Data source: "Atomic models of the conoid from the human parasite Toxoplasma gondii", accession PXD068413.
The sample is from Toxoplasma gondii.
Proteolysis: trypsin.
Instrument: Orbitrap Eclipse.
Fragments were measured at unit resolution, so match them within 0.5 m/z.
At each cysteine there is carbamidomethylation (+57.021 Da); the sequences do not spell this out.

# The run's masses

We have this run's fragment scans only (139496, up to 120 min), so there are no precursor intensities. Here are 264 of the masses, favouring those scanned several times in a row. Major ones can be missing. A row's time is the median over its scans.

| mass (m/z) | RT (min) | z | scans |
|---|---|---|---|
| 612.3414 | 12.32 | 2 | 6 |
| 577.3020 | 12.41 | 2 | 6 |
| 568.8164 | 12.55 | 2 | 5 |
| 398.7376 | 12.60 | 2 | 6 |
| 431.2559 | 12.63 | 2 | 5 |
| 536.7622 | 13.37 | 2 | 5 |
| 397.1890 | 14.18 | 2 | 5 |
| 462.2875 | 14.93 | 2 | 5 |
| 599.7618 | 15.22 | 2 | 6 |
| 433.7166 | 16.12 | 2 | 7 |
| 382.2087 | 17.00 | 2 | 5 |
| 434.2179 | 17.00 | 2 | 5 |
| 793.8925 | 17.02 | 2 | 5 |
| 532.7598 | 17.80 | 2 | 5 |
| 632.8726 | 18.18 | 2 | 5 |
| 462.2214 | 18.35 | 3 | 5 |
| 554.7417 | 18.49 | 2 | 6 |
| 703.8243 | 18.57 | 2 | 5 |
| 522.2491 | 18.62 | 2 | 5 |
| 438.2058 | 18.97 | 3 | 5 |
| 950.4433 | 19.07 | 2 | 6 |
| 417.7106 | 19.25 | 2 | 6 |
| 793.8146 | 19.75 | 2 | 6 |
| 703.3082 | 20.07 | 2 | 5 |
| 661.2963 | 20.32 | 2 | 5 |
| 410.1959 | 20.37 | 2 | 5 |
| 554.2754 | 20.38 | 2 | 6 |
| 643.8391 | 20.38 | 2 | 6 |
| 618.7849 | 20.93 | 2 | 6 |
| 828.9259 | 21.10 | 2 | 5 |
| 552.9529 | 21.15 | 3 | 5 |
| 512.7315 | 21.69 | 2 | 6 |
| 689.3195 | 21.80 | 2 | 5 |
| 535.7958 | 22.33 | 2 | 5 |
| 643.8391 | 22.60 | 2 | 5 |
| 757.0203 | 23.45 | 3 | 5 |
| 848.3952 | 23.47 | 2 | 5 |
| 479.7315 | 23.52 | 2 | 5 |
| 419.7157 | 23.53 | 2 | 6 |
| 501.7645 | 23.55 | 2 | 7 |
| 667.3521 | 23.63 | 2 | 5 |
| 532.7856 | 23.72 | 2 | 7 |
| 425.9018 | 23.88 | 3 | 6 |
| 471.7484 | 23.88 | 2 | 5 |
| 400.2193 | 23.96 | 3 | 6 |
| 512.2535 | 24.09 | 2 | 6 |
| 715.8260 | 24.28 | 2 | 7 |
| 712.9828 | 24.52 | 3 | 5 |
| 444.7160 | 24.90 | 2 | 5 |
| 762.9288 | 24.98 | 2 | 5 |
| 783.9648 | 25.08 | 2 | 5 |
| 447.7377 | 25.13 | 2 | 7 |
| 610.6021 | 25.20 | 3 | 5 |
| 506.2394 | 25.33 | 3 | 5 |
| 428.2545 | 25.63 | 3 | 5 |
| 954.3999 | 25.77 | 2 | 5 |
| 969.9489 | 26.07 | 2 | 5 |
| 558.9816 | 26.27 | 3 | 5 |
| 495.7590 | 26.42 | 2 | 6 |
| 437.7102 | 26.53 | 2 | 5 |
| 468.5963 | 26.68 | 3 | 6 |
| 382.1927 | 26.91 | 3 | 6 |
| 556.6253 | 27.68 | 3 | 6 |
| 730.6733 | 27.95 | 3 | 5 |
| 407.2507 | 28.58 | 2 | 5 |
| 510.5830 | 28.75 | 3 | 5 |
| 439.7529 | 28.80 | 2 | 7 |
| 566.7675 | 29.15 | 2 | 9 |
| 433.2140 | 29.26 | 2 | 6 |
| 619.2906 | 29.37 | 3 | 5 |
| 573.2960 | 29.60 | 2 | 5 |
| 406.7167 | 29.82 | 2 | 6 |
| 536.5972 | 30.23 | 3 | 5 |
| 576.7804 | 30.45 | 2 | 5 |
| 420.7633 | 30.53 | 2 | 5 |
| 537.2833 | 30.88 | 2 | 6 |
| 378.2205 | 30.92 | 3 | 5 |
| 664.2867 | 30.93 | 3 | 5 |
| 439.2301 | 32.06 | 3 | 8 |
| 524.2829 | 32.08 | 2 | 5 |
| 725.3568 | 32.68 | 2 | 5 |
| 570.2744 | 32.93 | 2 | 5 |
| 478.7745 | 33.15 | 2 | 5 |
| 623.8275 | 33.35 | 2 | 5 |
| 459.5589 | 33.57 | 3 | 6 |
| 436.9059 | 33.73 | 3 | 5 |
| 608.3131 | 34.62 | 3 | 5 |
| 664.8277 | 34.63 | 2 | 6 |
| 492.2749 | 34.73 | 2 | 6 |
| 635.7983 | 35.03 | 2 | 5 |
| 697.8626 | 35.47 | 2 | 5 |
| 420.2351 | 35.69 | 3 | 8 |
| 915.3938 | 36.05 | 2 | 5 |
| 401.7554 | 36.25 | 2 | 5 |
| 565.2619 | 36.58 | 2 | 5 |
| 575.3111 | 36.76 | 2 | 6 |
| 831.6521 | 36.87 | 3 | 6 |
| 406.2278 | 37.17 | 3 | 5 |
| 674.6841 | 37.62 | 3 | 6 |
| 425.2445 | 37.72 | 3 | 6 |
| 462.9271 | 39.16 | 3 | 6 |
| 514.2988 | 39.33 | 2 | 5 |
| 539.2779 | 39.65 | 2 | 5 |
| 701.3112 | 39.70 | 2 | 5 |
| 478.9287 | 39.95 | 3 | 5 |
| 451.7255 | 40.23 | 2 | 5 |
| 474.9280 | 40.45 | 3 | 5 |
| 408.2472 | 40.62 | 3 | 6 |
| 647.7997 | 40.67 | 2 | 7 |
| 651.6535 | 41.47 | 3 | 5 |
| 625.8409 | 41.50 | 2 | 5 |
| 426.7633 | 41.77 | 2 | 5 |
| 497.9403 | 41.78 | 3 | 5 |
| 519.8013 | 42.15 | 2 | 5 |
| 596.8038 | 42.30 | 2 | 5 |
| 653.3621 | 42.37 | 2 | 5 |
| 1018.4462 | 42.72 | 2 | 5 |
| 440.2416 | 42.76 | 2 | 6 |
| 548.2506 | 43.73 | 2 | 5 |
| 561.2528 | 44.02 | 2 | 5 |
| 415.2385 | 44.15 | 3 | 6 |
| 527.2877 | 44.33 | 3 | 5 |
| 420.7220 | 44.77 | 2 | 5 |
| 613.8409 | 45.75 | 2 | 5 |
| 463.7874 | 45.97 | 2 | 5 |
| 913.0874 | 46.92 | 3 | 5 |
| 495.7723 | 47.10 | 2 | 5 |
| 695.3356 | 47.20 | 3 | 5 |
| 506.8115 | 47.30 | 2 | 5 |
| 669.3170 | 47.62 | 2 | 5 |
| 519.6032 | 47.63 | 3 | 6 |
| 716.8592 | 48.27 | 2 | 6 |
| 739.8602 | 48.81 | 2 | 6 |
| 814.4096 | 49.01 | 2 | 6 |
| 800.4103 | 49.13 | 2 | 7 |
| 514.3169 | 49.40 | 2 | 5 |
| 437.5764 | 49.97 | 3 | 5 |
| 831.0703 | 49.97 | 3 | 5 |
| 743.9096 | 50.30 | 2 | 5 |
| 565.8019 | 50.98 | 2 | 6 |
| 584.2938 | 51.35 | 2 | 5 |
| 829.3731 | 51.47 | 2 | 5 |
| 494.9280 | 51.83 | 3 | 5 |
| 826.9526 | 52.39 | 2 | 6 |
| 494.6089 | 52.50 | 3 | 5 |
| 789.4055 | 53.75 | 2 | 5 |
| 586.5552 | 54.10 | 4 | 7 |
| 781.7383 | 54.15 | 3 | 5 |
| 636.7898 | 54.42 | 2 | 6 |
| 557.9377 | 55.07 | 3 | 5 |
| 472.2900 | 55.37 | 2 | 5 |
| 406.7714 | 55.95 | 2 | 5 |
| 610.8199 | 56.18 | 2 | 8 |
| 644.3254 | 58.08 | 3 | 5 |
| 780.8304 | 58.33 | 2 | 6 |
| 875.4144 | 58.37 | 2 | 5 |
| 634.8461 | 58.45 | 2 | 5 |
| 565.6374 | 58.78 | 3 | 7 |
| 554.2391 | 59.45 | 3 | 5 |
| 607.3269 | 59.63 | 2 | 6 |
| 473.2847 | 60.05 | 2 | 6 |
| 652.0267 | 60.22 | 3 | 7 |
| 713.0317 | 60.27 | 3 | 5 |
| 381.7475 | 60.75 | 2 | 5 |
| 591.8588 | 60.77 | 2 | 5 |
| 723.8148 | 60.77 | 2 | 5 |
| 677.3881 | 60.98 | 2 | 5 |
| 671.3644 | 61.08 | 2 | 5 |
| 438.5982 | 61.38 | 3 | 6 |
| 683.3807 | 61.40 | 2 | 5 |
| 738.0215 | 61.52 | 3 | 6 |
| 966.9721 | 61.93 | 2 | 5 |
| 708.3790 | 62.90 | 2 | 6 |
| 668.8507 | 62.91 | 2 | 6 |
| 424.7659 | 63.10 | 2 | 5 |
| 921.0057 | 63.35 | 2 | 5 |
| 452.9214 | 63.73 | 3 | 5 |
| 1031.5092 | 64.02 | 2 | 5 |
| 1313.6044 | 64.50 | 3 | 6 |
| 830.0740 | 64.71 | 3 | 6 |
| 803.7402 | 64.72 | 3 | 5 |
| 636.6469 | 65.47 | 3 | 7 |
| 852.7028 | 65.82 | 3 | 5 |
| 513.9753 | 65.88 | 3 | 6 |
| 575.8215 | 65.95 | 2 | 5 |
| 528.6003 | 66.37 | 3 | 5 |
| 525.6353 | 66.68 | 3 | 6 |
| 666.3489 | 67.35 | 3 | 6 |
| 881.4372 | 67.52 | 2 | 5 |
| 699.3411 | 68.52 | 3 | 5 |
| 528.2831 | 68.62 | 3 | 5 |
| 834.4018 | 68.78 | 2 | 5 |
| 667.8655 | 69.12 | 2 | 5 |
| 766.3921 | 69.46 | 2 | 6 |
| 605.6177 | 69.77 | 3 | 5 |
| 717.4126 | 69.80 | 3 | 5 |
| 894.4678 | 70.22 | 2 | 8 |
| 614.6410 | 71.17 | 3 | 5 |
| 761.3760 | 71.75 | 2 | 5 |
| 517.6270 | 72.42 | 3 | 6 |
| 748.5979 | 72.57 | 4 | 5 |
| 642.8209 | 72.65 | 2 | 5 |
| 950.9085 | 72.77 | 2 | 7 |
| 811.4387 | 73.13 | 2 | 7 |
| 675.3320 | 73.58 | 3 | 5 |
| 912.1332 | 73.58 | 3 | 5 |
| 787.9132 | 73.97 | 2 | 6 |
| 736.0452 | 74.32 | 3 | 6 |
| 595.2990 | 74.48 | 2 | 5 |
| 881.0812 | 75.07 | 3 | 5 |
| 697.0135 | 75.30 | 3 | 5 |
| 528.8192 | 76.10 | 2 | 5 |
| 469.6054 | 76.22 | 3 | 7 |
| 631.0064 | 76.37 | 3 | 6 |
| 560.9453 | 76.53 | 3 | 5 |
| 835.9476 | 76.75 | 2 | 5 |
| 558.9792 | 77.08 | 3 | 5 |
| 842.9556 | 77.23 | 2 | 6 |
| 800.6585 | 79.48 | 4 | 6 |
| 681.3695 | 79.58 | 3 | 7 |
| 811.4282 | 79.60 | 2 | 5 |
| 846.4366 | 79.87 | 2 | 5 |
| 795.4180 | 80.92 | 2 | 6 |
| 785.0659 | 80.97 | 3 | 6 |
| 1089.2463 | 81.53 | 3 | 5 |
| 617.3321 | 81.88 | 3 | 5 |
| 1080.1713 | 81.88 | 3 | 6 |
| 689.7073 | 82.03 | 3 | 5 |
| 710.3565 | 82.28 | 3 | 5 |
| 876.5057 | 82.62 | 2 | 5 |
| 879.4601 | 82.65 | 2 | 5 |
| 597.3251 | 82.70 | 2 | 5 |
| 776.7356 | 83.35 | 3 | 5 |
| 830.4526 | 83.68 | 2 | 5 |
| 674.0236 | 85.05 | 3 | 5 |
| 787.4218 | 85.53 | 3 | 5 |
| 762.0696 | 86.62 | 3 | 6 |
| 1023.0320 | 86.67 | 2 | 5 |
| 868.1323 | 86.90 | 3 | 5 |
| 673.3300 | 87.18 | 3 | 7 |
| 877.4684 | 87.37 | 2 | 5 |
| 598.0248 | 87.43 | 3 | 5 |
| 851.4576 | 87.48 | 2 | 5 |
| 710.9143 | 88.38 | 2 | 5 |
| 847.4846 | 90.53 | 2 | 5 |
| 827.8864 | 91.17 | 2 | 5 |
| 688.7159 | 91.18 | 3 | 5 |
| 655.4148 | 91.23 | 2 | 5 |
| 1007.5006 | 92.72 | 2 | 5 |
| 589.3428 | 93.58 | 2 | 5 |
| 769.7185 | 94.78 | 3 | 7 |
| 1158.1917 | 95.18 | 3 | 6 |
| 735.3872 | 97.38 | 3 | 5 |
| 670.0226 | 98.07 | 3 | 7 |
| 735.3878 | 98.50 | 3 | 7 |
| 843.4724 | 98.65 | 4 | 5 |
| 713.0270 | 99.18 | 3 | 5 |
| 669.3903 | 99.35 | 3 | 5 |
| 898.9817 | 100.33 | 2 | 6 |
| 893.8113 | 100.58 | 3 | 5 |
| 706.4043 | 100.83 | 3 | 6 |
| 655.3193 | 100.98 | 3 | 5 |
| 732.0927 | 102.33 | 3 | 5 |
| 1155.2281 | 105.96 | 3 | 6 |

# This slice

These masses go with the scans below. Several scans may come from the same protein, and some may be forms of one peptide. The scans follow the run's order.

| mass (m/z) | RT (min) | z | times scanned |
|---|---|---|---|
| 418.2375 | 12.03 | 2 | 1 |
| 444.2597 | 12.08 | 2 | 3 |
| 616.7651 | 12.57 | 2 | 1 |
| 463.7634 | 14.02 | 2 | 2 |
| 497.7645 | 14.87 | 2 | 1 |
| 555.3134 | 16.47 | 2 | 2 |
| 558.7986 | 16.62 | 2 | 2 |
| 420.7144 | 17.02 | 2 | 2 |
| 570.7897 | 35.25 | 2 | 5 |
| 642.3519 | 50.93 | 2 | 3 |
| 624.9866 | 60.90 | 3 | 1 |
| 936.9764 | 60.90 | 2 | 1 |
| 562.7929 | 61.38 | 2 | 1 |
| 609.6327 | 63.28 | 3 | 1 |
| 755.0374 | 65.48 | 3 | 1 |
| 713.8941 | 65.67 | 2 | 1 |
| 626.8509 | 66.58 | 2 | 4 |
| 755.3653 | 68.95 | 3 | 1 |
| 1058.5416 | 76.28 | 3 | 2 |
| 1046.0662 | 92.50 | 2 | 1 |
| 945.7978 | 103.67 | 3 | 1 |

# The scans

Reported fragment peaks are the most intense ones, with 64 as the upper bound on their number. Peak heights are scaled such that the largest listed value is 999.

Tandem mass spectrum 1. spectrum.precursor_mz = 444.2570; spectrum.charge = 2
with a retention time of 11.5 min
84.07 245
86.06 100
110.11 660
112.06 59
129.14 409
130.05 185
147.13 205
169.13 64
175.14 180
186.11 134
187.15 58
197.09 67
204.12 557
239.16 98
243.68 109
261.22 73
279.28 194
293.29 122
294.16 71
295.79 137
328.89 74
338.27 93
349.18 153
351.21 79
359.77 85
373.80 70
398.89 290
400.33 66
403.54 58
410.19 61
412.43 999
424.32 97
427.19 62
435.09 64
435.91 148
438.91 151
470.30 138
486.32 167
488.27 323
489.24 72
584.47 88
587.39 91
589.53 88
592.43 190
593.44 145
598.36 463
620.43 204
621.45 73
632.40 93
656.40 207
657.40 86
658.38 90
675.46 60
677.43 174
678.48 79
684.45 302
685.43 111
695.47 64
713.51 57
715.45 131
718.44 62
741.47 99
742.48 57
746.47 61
Peptide call: LREERGK (outside chance); or KGRGSTPGK (outside chance)
Annotated peaks, taking the likeliest candidate:
ion	m/z
y1-H2O	129.14
y1	147.13
y2-H2O	186.11
y2	204.12
b5	684.45
b5 M+1	685.43
b6	741.47
b6 M+1	742.48

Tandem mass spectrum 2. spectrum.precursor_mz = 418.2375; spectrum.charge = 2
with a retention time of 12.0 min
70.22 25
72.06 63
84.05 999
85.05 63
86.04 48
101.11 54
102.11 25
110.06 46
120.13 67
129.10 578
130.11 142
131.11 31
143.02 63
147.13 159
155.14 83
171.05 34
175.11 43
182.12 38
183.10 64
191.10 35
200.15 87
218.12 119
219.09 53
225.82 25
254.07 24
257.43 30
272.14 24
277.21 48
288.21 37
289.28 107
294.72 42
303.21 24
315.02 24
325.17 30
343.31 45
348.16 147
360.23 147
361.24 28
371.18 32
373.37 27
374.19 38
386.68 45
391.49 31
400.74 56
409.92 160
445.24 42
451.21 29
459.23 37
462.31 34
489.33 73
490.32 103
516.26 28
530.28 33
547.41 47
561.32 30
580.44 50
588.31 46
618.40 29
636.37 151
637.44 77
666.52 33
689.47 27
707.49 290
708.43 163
Peptide call: KAFEAAAK (secure)
Annotated peaks:
ion	m/z
a1	101.11
Imm-F	120.13
y1-H2O	129.10
y1	147.13
b2-H2O	182.12
b2-NH3	183.10
b2	200.15
y2	218.12
y3-NH3	272.14
y3	289.28
y4	360.23
y4 M+1	361.24
b4-NH3	459.23
y5	489.33
b5-NH3	530.28
b5	547.41
y6	636.37
y6 M+1	637.44
y7	707.49
y7 M+1	708.43

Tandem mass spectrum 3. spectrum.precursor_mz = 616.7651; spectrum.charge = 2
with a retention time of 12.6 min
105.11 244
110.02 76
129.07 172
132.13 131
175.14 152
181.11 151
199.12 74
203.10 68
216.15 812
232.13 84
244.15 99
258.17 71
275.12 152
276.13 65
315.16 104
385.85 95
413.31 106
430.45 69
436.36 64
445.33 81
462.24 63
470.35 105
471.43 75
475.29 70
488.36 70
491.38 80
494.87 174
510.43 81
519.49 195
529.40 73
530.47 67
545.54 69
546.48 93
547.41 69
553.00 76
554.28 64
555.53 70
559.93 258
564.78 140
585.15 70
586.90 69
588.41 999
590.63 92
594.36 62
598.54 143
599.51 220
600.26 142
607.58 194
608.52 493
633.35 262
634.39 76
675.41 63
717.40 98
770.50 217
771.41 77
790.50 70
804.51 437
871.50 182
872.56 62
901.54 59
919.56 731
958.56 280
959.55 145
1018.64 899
Peptide call: NCSTHNGWTR (probable)
Annotated peaks:
ion	m/z
Imm-H	110.02
y1	175.14
b2	275.12
y6++	385.85
y7++	436.36
y3-NH3 or b4-H2O	445.33
y3	462.24
y9++	559.93
b5	600.26
y5	633.35
y5 M+1	634.39
y6	770.50
y7	871.50
y7 M+1	872.56
y8	958.56
y8 M+1	959.55

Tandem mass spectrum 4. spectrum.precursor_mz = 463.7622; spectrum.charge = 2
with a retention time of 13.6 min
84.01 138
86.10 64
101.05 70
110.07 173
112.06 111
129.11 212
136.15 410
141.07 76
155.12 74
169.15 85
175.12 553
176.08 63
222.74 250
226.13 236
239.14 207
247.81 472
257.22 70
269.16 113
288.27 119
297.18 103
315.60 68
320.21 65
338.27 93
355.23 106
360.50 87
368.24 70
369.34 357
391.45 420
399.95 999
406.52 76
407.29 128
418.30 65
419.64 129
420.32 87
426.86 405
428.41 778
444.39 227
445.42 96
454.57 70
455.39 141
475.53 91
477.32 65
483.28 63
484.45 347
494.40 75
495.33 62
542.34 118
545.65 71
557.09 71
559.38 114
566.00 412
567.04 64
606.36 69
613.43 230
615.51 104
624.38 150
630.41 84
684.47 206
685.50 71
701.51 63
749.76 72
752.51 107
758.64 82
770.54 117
Peptide call: AGPAADLRR (secure)
Annotated peaks:
ion	m/z
Imm-L/I	86.10
a2	101.05
b2	129.11
y1	175.12
b3	226.13
b4	297.18
b5	368.24
y7++	399.95
y8++	428.41
y3	444.39
b6	483.28
y4-NH3	542.34
y4	559.38
y5-NH3	613.43
y5	630.41
y6-NH3	684.47
y6-NH3 M+1	685.50
y6	701.51
b8	752.51

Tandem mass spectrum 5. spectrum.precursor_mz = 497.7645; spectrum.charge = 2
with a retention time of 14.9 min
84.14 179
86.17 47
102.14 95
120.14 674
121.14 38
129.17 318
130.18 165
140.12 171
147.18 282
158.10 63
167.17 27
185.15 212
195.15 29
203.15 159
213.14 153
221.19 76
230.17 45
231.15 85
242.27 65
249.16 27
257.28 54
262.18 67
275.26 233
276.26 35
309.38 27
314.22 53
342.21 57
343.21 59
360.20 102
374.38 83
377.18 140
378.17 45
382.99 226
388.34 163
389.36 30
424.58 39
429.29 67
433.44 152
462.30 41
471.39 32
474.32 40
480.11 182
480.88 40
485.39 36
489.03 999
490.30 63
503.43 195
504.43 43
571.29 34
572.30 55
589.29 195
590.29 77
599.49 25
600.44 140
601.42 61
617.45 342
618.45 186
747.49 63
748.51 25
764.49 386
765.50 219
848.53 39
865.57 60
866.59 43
Peptide call: ETFNDIKK (secure)
Annotated peaks:
ion	m/z
Imm-L/I	86.17
a1	102.14
Imm-F	120.14
y1-H2O	129.17
y1	147.18
a2	203.15
b2-H2O	213.14
b2	231.15
y2-H2O	257.28
y2	275.26
y5++	309.38
b3-H2O	360.20
y6++	382.99
y3	388.34
y3 M+1	389.36
y7++	433.44
b4-H2O	474.32
y4-H2O	485.39
p-H2O++	489.03
y4	503.43
y4 M+1	504.43
b5-H2O	589.29
y5-H2O	599.49
y5-NH3	600.44
y5-NH3 M+1	601.42
y5	617.45
y6-NH3	747.49
y6-NH3 M+1	748.51
y6	764.49
y6 M+1	765.50
y7	865.57

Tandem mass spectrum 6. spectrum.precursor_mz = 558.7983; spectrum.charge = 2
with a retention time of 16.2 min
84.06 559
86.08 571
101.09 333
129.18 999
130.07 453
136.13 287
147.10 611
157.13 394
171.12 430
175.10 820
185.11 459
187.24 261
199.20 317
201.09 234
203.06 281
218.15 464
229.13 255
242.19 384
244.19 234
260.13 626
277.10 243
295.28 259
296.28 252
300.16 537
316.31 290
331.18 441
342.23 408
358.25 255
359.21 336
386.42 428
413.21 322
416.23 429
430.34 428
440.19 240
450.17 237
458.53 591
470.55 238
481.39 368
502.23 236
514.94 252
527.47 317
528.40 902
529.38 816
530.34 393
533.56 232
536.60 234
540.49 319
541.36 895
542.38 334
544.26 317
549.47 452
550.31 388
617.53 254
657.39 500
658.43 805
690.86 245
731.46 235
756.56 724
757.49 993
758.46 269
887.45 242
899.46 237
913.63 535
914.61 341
Peptide call: no confident match

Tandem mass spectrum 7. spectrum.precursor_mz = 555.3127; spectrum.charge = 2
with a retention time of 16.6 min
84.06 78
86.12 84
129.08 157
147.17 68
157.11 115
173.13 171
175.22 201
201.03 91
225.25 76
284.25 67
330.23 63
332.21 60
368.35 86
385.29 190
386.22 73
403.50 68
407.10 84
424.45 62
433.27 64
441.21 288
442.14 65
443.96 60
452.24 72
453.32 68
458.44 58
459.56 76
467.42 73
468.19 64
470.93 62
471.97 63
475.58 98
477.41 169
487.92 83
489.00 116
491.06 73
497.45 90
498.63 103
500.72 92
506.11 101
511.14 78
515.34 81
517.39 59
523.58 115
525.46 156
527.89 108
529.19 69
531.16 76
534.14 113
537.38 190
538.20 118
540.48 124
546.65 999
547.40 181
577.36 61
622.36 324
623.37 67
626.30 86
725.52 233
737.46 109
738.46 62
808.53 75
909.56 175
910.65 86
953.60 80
Peptide call: RLDVHLSGGR (secure)
Annotated peaks:
ion	m/z
Imm-L/I	86.12
a1	129.08
y1-H2O	157.11
y1	175.22
b3-NH3	368.35
b3	385.29
b4-NH3	467.42
y9++	477.41
p-H2O++	546.65
y6	626.30
y7	725.52
y9	953.60

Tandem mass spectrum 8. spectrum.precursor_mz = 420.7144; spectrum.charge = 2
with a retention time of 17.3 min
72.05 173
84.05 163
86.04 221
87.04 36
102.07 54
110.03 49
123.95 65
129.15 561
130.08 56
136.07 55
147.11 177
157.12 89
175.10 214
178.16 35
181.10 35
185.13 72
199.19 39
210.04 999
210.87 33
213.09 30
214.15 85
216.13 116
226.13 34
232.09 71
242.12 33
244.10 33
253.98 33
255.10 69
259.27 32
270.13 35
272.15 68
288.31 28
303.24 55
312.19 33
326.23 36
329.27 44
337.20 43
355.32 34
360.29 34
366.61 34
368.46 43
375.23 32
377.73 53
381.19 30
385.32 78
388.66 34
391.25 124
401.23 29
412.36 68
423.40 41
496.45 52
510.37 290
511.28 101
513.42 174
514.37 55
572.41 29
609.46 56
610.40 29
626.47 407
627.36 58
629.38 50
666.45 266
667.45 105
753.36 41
Peptide call: SSGVSFTR (secure)
Annotated peaks:
ion	m/z
Imm-V	72.05
a2	147.11
b2-H2O or y1-H2O	157.12
b2 or y1	175.10
b3-H2O	214.15
b3	232.09
y2-NH3	259.27
y3	423.40
y4	510.37
y4 M+1	511.28
y5	609.46
y5 M+1	610.40
y6 or b7	666.45
y7	753.36

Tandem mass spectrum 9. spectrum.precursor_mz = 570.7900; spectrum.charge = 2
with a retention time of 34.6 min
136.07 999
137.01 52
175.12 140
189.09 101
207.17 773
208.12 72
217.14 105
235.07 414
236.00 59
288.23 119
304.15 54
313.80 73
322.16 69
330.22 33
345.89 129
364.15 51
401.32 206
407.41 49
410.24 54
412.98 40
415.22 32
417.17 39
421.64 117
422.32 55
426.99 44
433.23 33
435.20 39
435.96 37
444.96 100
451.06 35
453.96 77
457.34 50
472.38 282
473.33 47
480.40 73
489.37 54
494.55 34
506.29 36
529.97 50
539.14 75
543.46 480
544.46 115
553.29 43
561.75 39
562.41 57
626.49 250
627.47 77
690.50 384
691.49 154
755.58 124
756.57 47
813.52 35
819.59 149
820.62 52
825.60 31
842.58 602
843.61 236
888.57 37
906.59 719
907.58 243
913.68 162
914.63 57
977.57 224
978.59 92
Peptide call: YASEM(+15.99)AALLR (secure)
Annotated peaks:
ion	m/z
y1	175.12
a2	207.17
b2-H2O	217.14
b2	235.07
y2	288.23
b3-H2O	304.15
b3	322.16
y6++	345.89
y3	401.32
y7++	410.24
b4-H2O	433.23
y8-H2O++	444.96
y8++	453.96
y4	472.38
y4 M+1	473.33
y9++	489.37
y5	543.46
y5 M+1	544.46
y6	690.50
y6 M+1	691.49
y7	819.59
y7 M+1	820.62
y8-H2O	888.57
y8	906.59
y8 M+1	907.58
y9	977.57
y9 M+1	978.59

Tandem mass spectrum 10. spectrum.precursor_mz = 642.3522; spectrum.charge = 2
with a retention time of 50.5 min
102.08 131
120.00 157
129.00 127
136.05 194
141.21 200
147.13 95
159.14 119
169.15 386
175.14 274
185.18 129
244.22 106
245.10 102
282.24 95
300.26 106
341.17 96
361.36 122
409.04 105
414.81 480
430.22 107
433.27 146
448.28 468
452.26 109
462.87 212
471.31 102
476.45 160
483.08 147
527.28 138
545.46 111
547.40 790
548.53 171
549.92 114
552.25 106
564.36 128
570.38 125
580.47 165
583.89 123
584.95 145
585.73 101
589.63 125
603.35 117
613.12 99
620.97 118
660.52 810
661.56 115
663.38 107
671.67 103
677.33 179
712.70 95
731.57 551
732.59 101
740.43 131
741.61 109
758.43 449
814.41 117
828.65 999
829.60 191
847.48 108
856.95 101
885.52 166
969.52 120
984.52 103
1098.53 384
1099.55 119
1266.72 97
Peptide call: SVLVAGDDALPAR (secure)
Annotated peaks:
ion	m/z
a2	159.14
b2-H2O	169.15
y1	175.14
b3-H2O	282.24
b3	300.26
b5-H2O	452.26
y5 or b6	527.28
y8	814.41
b9	828.65
b9 M+1	829.60
y9	885.52
y10	984.52

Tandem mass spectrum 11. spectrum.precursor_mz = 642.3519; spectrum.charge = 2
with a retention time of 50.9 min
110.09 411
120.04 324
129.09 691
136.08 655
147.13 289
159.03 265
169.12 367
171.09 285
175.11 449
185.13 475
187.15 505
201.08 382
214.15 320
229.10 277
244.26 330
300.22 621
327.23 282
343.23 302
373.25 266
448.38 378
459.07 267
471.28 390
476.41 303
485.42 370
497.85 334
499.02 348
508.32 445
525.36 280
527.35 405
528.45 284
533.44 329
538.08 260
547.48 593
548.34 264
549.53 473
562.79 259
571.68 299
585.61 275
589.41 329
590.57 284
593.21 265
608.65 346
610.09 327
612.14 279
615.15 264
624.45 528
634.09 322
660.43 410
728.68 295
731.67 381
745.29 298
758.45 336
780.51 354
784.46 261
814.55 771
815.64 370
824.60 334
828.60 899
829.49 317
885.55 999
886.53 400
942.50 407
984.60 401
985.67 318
The same precursor as scan 10 and at about the same time. Recurring here: that scan's b3, y1, y8, y9 and y10.
Peptide call: SVLVAGDDALPAR (secure)
Annotated peaks:
ion	m/z
a2	159.03
b2-H2O	169.12
y1	175.11
b2	187.15
y2-NH3	229.10
b3	300.22
y3	343.23
y5 or b6	527.35
y11++	549.53
y8	814.55
y8 M+1	815.64
y9	885.55
y9 M+1	886.53
y10	984.60
y10 M+1	985.67

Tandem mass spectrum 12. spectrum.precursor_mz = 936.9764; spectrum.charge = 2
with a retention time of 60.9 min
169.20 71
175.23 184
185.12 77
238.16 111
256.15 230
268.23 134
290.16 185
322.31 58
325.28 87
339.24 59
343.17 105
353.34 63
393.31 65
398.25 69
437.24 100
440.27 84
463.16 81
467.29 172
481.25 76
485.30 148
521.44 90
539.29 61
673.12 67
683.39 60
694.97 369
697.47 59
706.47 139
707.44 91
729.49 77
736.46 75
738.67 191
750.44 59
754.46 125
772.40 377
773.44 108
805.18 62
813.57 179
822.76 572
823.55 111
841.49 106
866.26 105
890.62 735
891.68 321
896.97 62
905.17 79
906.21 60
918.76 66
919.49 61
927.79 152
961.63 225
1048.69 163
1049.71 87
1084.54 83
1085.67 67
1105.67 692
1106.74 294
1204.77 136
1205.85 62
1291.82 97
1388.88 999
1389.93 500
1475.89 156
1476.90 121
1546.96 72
Peptide call: AASPASPSVGSAPSPSFSLR (secure)
Annotated peaks:
ion	m/z
y1	175.23
b5	398.25
b6-H2O	467.29
b6	485.30
y14++	694.97
y6	706.47
y15-H2O++	729.49
y15++	738.67
b9-H2O	750.44
y17-H2O++	813.57
y17++	822.76
y18++	866.26
y8	890.62
y8 M+1	891.68
y9	961.63
y10	1048.69
y10 M+1	1049.71
y11	1105.67
y11 M+1	1106.74
y12	1204.77
y12 M+1	1205.85
y13	1291.82
y14	1388.88
y14 M+1	1389.93
y15	1475.89
y15 M+1	1476.90
y16	1546.96

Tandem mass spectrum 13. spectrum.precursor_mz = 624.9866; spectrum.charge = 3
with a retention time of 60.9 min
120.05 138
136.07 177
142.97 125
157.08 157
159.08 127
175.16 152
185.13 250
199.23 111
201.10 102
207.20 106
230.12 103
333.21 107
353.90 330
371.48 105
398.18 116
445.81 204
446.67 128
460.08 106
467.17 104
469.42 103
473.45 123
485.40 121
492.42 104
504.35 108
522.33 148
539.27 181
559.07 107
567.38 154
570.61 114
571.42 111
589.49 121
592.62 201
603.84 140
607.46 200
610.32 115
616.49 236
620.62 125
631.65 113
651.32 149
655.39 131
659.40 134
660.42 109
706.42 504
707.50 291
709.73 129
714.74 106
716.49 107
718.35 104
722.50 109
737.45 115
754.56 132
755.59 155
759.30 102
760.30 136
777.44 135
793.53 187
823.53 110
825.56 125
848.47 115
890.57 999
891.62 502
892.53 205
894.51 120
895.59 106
The same neutral mass as scan 12, at another charge and at about the same time. Shared peaks include scan 12's b5, y1, y6 and y8.
Peptide call: AASPASPSVGSAPSPSFSLR (secure)
Annotated peaks:
ion	m/z
Imm-F	120.05
y1	175.16
b3	230.12
y6++	353.90
b5	398.18
b12++	492.42
y4-H2O	504.35
y4	522.33
b8-H2O	651.32
y6	706.42
y6 M+1	707.50
y7 or b18++	793.53
y8	890.57
y8 M+1	891.62
b11-H2O	894.51

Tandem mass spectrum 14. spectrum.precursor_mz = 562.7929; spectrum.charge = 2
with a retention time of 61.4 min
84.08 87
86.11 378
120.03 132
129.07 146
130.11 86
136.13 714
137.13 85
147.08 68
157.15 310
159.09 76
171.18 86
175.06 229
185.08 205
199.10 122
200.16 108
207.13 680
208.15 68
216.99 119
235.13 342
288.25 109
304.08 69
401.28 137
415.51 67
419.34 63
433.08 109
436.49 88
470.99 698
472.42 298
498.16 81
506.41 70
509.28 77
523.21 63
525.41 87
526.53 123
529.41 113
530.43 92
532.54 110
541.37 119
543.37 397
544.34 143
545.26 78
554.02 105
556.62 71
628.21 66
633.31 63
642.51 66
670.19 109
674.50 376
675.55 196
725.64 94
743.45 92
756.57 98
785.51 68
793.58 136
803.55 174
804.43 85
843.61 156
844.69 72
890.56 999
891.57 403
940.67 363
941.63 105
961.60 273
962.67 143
Relative to scan 9, this peptide measures about 15.99 Da lighter. Shared peaks include that scan's b2, y1, y2, y3, y4 and y5. Shifted by that mass: that scan's y6 to 674.50, y7 to 803.55, y8 to 890.56, y9 to 961.60.
Peptide call: YASEMAALLR (secure)
Annotated peaks:
ion	m/z
Imm-L/I	86.11
y1-H2O	157.15
y1	175.06
a2	207.13
b2	235.13
y2	288.25
b3-H2O	304.08
y3	401.28
y4	472.42
y5-H2O	525.41
y5	543.37
y5 M+1	544.34
p-H2O++	554.02
y6	674.50
y6 M+1	675.55
y7-H2O	785.51
y7	803.55
y7 M+1	804.43
y8	890.56
y8 M+1	891.57
y9	961.60
y9 M+1	962.67

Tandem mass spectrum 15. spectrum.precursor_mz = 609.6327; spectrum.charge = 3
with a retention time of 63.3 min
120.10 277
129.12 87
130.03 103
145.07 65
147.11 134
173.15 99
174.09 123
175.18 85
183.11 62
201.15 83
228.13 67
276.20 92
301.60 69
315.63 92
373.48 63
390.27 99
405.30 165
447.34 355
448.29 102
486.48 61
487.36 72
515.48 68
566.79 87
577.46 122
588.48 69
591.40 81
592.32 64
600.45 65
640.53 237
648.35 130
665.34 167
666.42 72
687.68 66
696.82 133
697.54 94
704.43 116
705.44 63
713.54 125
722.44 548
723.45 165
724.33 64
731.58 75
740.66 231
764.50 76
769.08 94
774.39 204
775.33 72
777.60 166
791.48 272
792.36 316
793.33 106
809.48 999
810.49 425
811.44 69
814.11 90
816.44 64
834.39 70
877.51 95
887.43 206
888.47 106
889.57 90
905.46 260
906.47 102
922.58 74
Peptide call: not identified

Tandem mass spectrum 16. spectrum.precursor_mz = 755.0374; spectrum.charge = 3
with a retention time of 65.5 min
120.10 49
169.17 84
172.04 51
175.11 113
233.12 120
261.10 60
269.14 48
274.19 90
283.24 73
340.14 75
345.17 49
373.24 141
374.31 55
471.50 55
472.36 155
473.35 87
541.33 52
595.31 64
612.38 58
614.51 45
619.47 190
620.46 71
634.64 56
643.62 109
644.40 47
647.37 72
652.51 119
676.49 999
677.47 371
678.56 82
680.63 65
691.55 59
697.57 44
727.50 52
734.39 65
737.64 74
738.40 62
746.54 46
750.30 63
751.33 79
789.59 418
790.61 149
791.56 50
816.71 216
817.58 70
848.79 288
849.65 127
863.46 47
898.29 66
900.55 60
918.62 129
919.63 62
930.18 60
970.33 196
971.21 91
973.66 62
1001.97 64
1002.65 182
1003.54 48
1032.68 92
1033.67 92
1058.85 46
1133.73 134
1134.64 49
Peptide call: GNPANSASSGGTETNEIGFVVVR (secure)
Annotated peaks:
ion	m/z
Imm-F	120.10
b2	172.04
y1	175.11
b3	269.14
y2	274.19
b4	340.14
y3	373.24
y4	472.36
b6	541.33
b7-NH3	595.31
b7	612.38
y5	619.47
y5 M+1	620.46
y6	676.49
y6 M+1	677.47
y7	789.59
y7 M+1	790.61
y8	918.62
y8 M+1	919.63
y9	1032.68
y10	1133.73
y10 M+1	1134.64

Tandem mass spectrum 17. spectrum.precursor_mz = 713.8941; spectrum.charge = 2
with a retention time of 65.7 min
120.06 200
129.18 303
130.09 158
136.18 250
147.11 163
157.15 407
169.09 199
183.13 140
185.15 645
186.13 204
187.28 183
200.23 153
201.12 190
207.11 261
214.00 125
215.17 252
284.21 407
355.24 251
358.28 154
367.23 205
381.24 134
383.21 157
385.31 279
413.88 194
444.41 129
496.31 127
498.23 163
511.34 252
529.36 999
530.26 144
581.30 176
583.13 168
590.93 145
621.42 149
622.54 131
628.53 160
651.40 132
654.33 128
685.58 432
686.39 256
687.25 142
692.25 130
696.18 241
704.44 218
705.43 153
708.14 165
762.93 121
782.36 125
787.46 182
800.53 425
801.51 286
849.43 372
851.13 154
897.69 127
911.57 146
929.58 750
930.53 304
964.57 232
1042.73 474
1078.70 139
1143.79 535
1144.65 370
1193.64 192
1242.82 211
Peptide call: AIVTLEDGVPDAVK (secure)
Annotated peaks:
ion	m/z
y1-H2O	129.18
y1	147.11
a2	157.15
b2	185.15
b3	284.21
b4-H2O	367.23
b4	385.31
b5	498.23
y5-H2O	511.34
y5	529.36
y5 M+1	530.26
y6	628.53
y7	685.58
y8	800.53
y9-H2O	911.57
y9	929.58
y9 M+1	930.53
y10	1042.73
y11	1143.79
y11 M+1	1144.65
y12	1242.82

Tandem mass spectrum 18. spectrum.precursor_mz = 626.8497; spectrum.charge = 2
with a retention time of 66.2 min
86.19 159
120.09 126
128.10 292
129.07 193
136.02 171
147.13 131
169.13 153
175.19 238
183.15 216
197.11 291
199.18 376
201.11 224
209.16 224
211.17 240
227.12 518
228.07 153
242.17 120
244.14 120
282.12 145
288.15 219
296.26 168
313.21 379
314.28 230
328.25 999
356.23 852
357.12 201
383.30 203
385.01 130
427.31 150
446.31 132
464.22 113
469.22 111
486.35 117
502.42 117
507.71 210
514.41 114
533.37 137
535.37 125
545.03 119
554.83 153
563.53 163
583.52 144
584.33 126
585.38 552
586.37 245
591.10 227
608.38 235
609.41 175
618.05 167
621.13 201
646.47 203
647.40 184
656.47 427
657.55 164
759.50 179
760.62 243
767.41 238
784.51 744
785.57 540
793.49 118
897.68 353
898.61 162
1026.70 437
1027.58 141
Peptide call: not identified

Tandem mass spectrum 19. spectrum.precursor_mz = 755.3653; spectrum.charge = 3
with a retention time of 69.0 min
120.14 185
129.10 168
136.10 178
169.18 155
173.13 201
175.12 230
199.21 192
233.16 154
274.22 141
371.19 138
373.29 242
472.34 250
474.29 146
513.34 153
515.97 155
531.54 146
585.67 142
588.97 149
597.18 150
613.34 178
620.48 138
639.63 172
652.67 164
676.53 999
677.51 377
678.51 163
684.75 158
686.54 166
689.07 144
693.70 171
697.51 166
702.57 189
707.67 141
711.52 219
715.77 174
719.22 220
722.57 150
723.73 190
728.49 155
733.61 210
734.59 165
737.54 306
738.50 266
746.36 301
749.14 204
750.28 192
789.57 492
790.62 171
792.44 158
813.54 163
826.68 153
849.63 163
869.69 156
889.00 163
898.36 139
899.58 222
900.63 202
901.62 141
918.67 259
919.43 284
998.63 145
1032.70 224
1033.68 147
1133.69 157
Against scan 16, the neutral mass is about 0.98 Da heavier. Recurring here: scan 16's y2, y3, y4, y6, y7, y8, y9 and y10.
Peptide call: GN(+0.98)PANSASSGGTETNEIGFVVVR (favoured); or GNPAN(+0.98)SASSGGTETNEIGFVVVR (outside chance)
Annotated peaks, taking the likeliest candidate:
ion	m/z
Imm-F	120.14
b2	173.13
y1	175.12
y2	274.22
y3	373.29
y4	472.34
b7	613.34
y6	676.53
y6 M+1	677.51
y7	789.57
y7 M+1	790.62
y16++	826.68
y8	918.67
y9	1032.70
y9 M+1	1033.68
y10	1133.69

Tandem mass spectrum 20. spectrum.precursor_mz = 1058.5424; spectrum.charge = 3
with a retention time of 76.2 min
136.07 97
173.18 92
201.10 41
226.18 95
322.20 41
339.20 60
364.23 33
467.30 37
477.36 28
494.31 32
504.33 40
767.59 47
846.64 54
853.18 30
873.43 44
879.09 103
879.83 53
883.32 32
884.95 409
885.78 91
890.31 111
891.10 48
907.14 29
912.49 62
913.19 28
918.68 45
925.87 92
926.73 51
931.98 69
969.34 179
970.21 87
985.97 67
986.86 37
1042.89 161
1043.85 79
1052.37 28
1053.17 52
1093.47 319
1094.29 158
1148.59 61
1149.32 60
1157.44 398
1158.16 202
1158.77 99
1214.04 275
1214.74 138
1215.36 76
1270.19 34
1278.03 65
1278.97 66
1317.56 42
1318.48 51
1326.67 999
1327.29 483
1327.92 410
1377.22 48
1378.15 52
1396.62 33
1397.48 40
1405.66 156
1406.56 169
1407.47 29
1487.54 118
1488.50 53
Peptide call: no reliable match

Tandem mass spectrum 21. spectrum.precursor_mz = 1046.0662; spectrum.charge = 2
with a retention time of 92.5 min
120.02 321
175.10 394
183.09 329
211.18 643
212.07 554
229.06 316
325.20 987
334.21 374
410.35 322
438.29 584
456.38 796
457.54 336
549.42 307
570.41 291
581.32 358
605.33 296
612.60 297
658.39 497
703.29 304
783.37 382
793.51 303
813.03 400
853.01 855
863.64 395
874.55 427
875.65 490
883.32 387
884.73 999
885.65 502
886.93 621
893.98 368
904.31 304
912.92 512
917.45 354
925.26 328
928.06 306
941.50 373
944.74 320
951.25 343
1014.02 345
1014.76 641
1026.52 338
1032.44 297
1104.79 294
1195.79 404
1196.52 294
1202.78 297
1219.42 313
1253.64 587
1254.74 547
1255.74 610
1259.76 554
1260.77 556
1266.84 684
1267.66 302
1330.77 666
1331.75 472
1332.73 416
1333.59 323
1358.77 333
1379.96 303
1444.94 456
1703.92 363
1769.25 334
Peptide call: LPIPNLLAGDEM(+15.99)QLNPALR (probable)
Annotated peaks:
ion	m/z
y1	175.10
a2	183.09
b2	211.18
y4-H2O	438.29
y4	456.38
y4 M+1	457.54
y5	570.41
y7-H2O	793.51
y16++	884.73
y10	1202.78
y11	1259.76
y12	1330.77
y12 M+1	1331.75

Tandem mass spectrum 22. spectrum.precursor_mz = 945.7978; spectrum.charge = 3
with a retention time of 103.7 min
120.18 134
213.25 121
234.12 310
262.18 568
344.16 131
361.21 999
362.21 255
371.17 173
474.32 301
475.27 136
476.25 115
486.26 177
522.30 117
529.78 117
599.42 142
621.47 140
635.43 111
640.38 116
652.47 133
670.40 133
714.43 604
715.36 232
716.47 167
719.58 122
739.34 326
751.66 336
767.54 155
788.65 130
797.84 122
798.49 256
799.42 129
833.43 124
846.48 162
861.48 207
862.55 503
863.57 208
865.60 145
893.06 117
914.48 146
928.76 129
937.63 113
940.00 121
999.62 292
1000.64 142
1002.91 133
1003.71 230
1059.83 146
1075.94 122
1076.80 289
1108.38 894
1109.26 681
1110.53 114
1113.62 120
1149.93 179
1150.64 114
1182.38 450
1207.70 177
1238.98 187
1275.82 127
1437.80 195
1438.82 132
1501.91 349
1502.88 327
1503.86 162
Peptide call: NFVLFPLCDLDPEYIHPVEGM(+15.99)SVK (secure)
Annotated peaks:
ion	m/z
Imm-F	120.18
a2	234.12
b2	262.18
b3-NH3	344.16
b3	361.21
b3 M+1	362.21
b4	474.32
b5	621.47
y19+++	739.34
y13++	751.66
y8	862.55
y8 M+1	863.57
y15++	865.60
p-H2O+++	940.00
y9	999.62
y9 M+1	1000.64
y17++	1002.91
y18++	1059.83
b18-H2O++	1076.80
y19++	1108.38
y11	1275.82
y13	1501.91
y13 M+1	1502.88

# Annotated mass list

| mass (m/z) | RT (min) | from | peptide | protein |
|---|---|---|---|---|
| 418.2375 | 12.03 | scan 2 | KAFEAAAK | Atp synthase F1, epsilon subunit, putative (A0A125YU38) |
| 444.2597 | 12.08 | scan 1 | LREERGK (only a guess) | - |
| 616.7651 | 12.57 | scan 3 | NCSTHNGWTR | - |
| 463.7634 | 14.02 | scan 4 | AGPAADLRR | Small nuclear ribonucleoprotein G (A0A125YU70) |
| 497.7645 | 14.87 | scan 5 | ETFNDIKK | Atp synthase F1, epsilon subunit, putative (A0A125YU38) |
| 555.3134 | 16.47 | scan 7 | RLDVHLSGGR | Small nuclear ribonucleoprotein G (A0A125YU70) |
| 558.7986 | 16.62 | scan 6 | no label | - |
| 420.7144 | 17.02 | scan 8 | SSGVSFTR | Atp synthase F1, epsilon subunit, putative (A0A125YU38) |
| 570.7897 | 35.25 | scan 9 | YASEM(+15.99)AALLR | Atp synthase F1, epsilon subunit, putative (A0A125YU38) |
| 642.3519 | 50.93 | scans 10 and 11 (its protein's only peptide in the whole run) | SVLVAGDDALPAR | Pre-mRNA polyadenylation factor Fip1 domain-containing protein (S8F031) (rests on one peptide) |
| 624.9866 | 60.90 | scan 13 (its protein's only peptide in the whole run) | AASPASPSVGSAPSPSFSLR | Uncharacterized protein (S8EZL3) (rests on one peptide) |
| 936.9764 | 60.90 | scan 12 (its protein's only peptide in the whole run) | AASPASPSVGSAPSPSFSLR | Uncharacterized protein (S8EZL3) (rests on one peptide) |
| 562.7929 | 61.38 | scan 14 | YASEMAALLR | Atp synthase F1, epsilon subunit, putative (A0A125YU38) |
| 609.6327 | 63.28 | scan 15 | no label | - |
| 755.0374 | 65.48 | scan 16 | GNPANSASSGGTETNEIGFVVVR | Small nuclear ribonucleoprotein G (A0A125YU70) |
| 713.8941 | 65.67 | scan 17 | AIVTLEDGVPDAVK | Large ribosomal subunit protein uL23m (A0A125YSK9) |
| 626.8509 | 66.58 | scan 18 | no label | - |
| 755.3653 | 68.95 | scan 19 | GN(+0.98)PANSASSGGTETNEIGFVVVR (site uncertain) | Small nuclear ribonucleoprotein G (A0A125YU70) |
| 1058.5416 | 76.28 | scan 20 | no label | - |
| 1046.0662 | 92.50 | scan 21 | LPIPNLLAGDEM(+15.99)QLNPALR | Large ribosomal subunit protein uL23m (A0A125YSK9) |
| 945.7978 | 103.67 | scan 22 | NFVLFPLCDLDPEYIHPVEGM(+15.99)SVK | Dihydropteroate synthase (A0A125YMN5) |

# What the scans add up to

- Scans 2, 5, 8, 9 and 14: 4 peptides of Atp synthase F1, epsilon subunit, putative (TGME49_314820, A0A125YU38). These scans cover residues 4-21 and 54-68 of its 73 residues.
- Scans 4, 7, 16 and 19: 3 peptides of Small nuclear ribonucleoprotein G (TGME49_314790, A0A125YU70). These scans cover residues 8-16, 21-30 and 55-77 of its 93 residues.
- Scans 17 and 21: 2 peptides of Large ribosomal subunit protein uL23m (TGME49_260660, A0A125YSK9). These scans cover residues 100-113 and 161-179 of its 253 residues.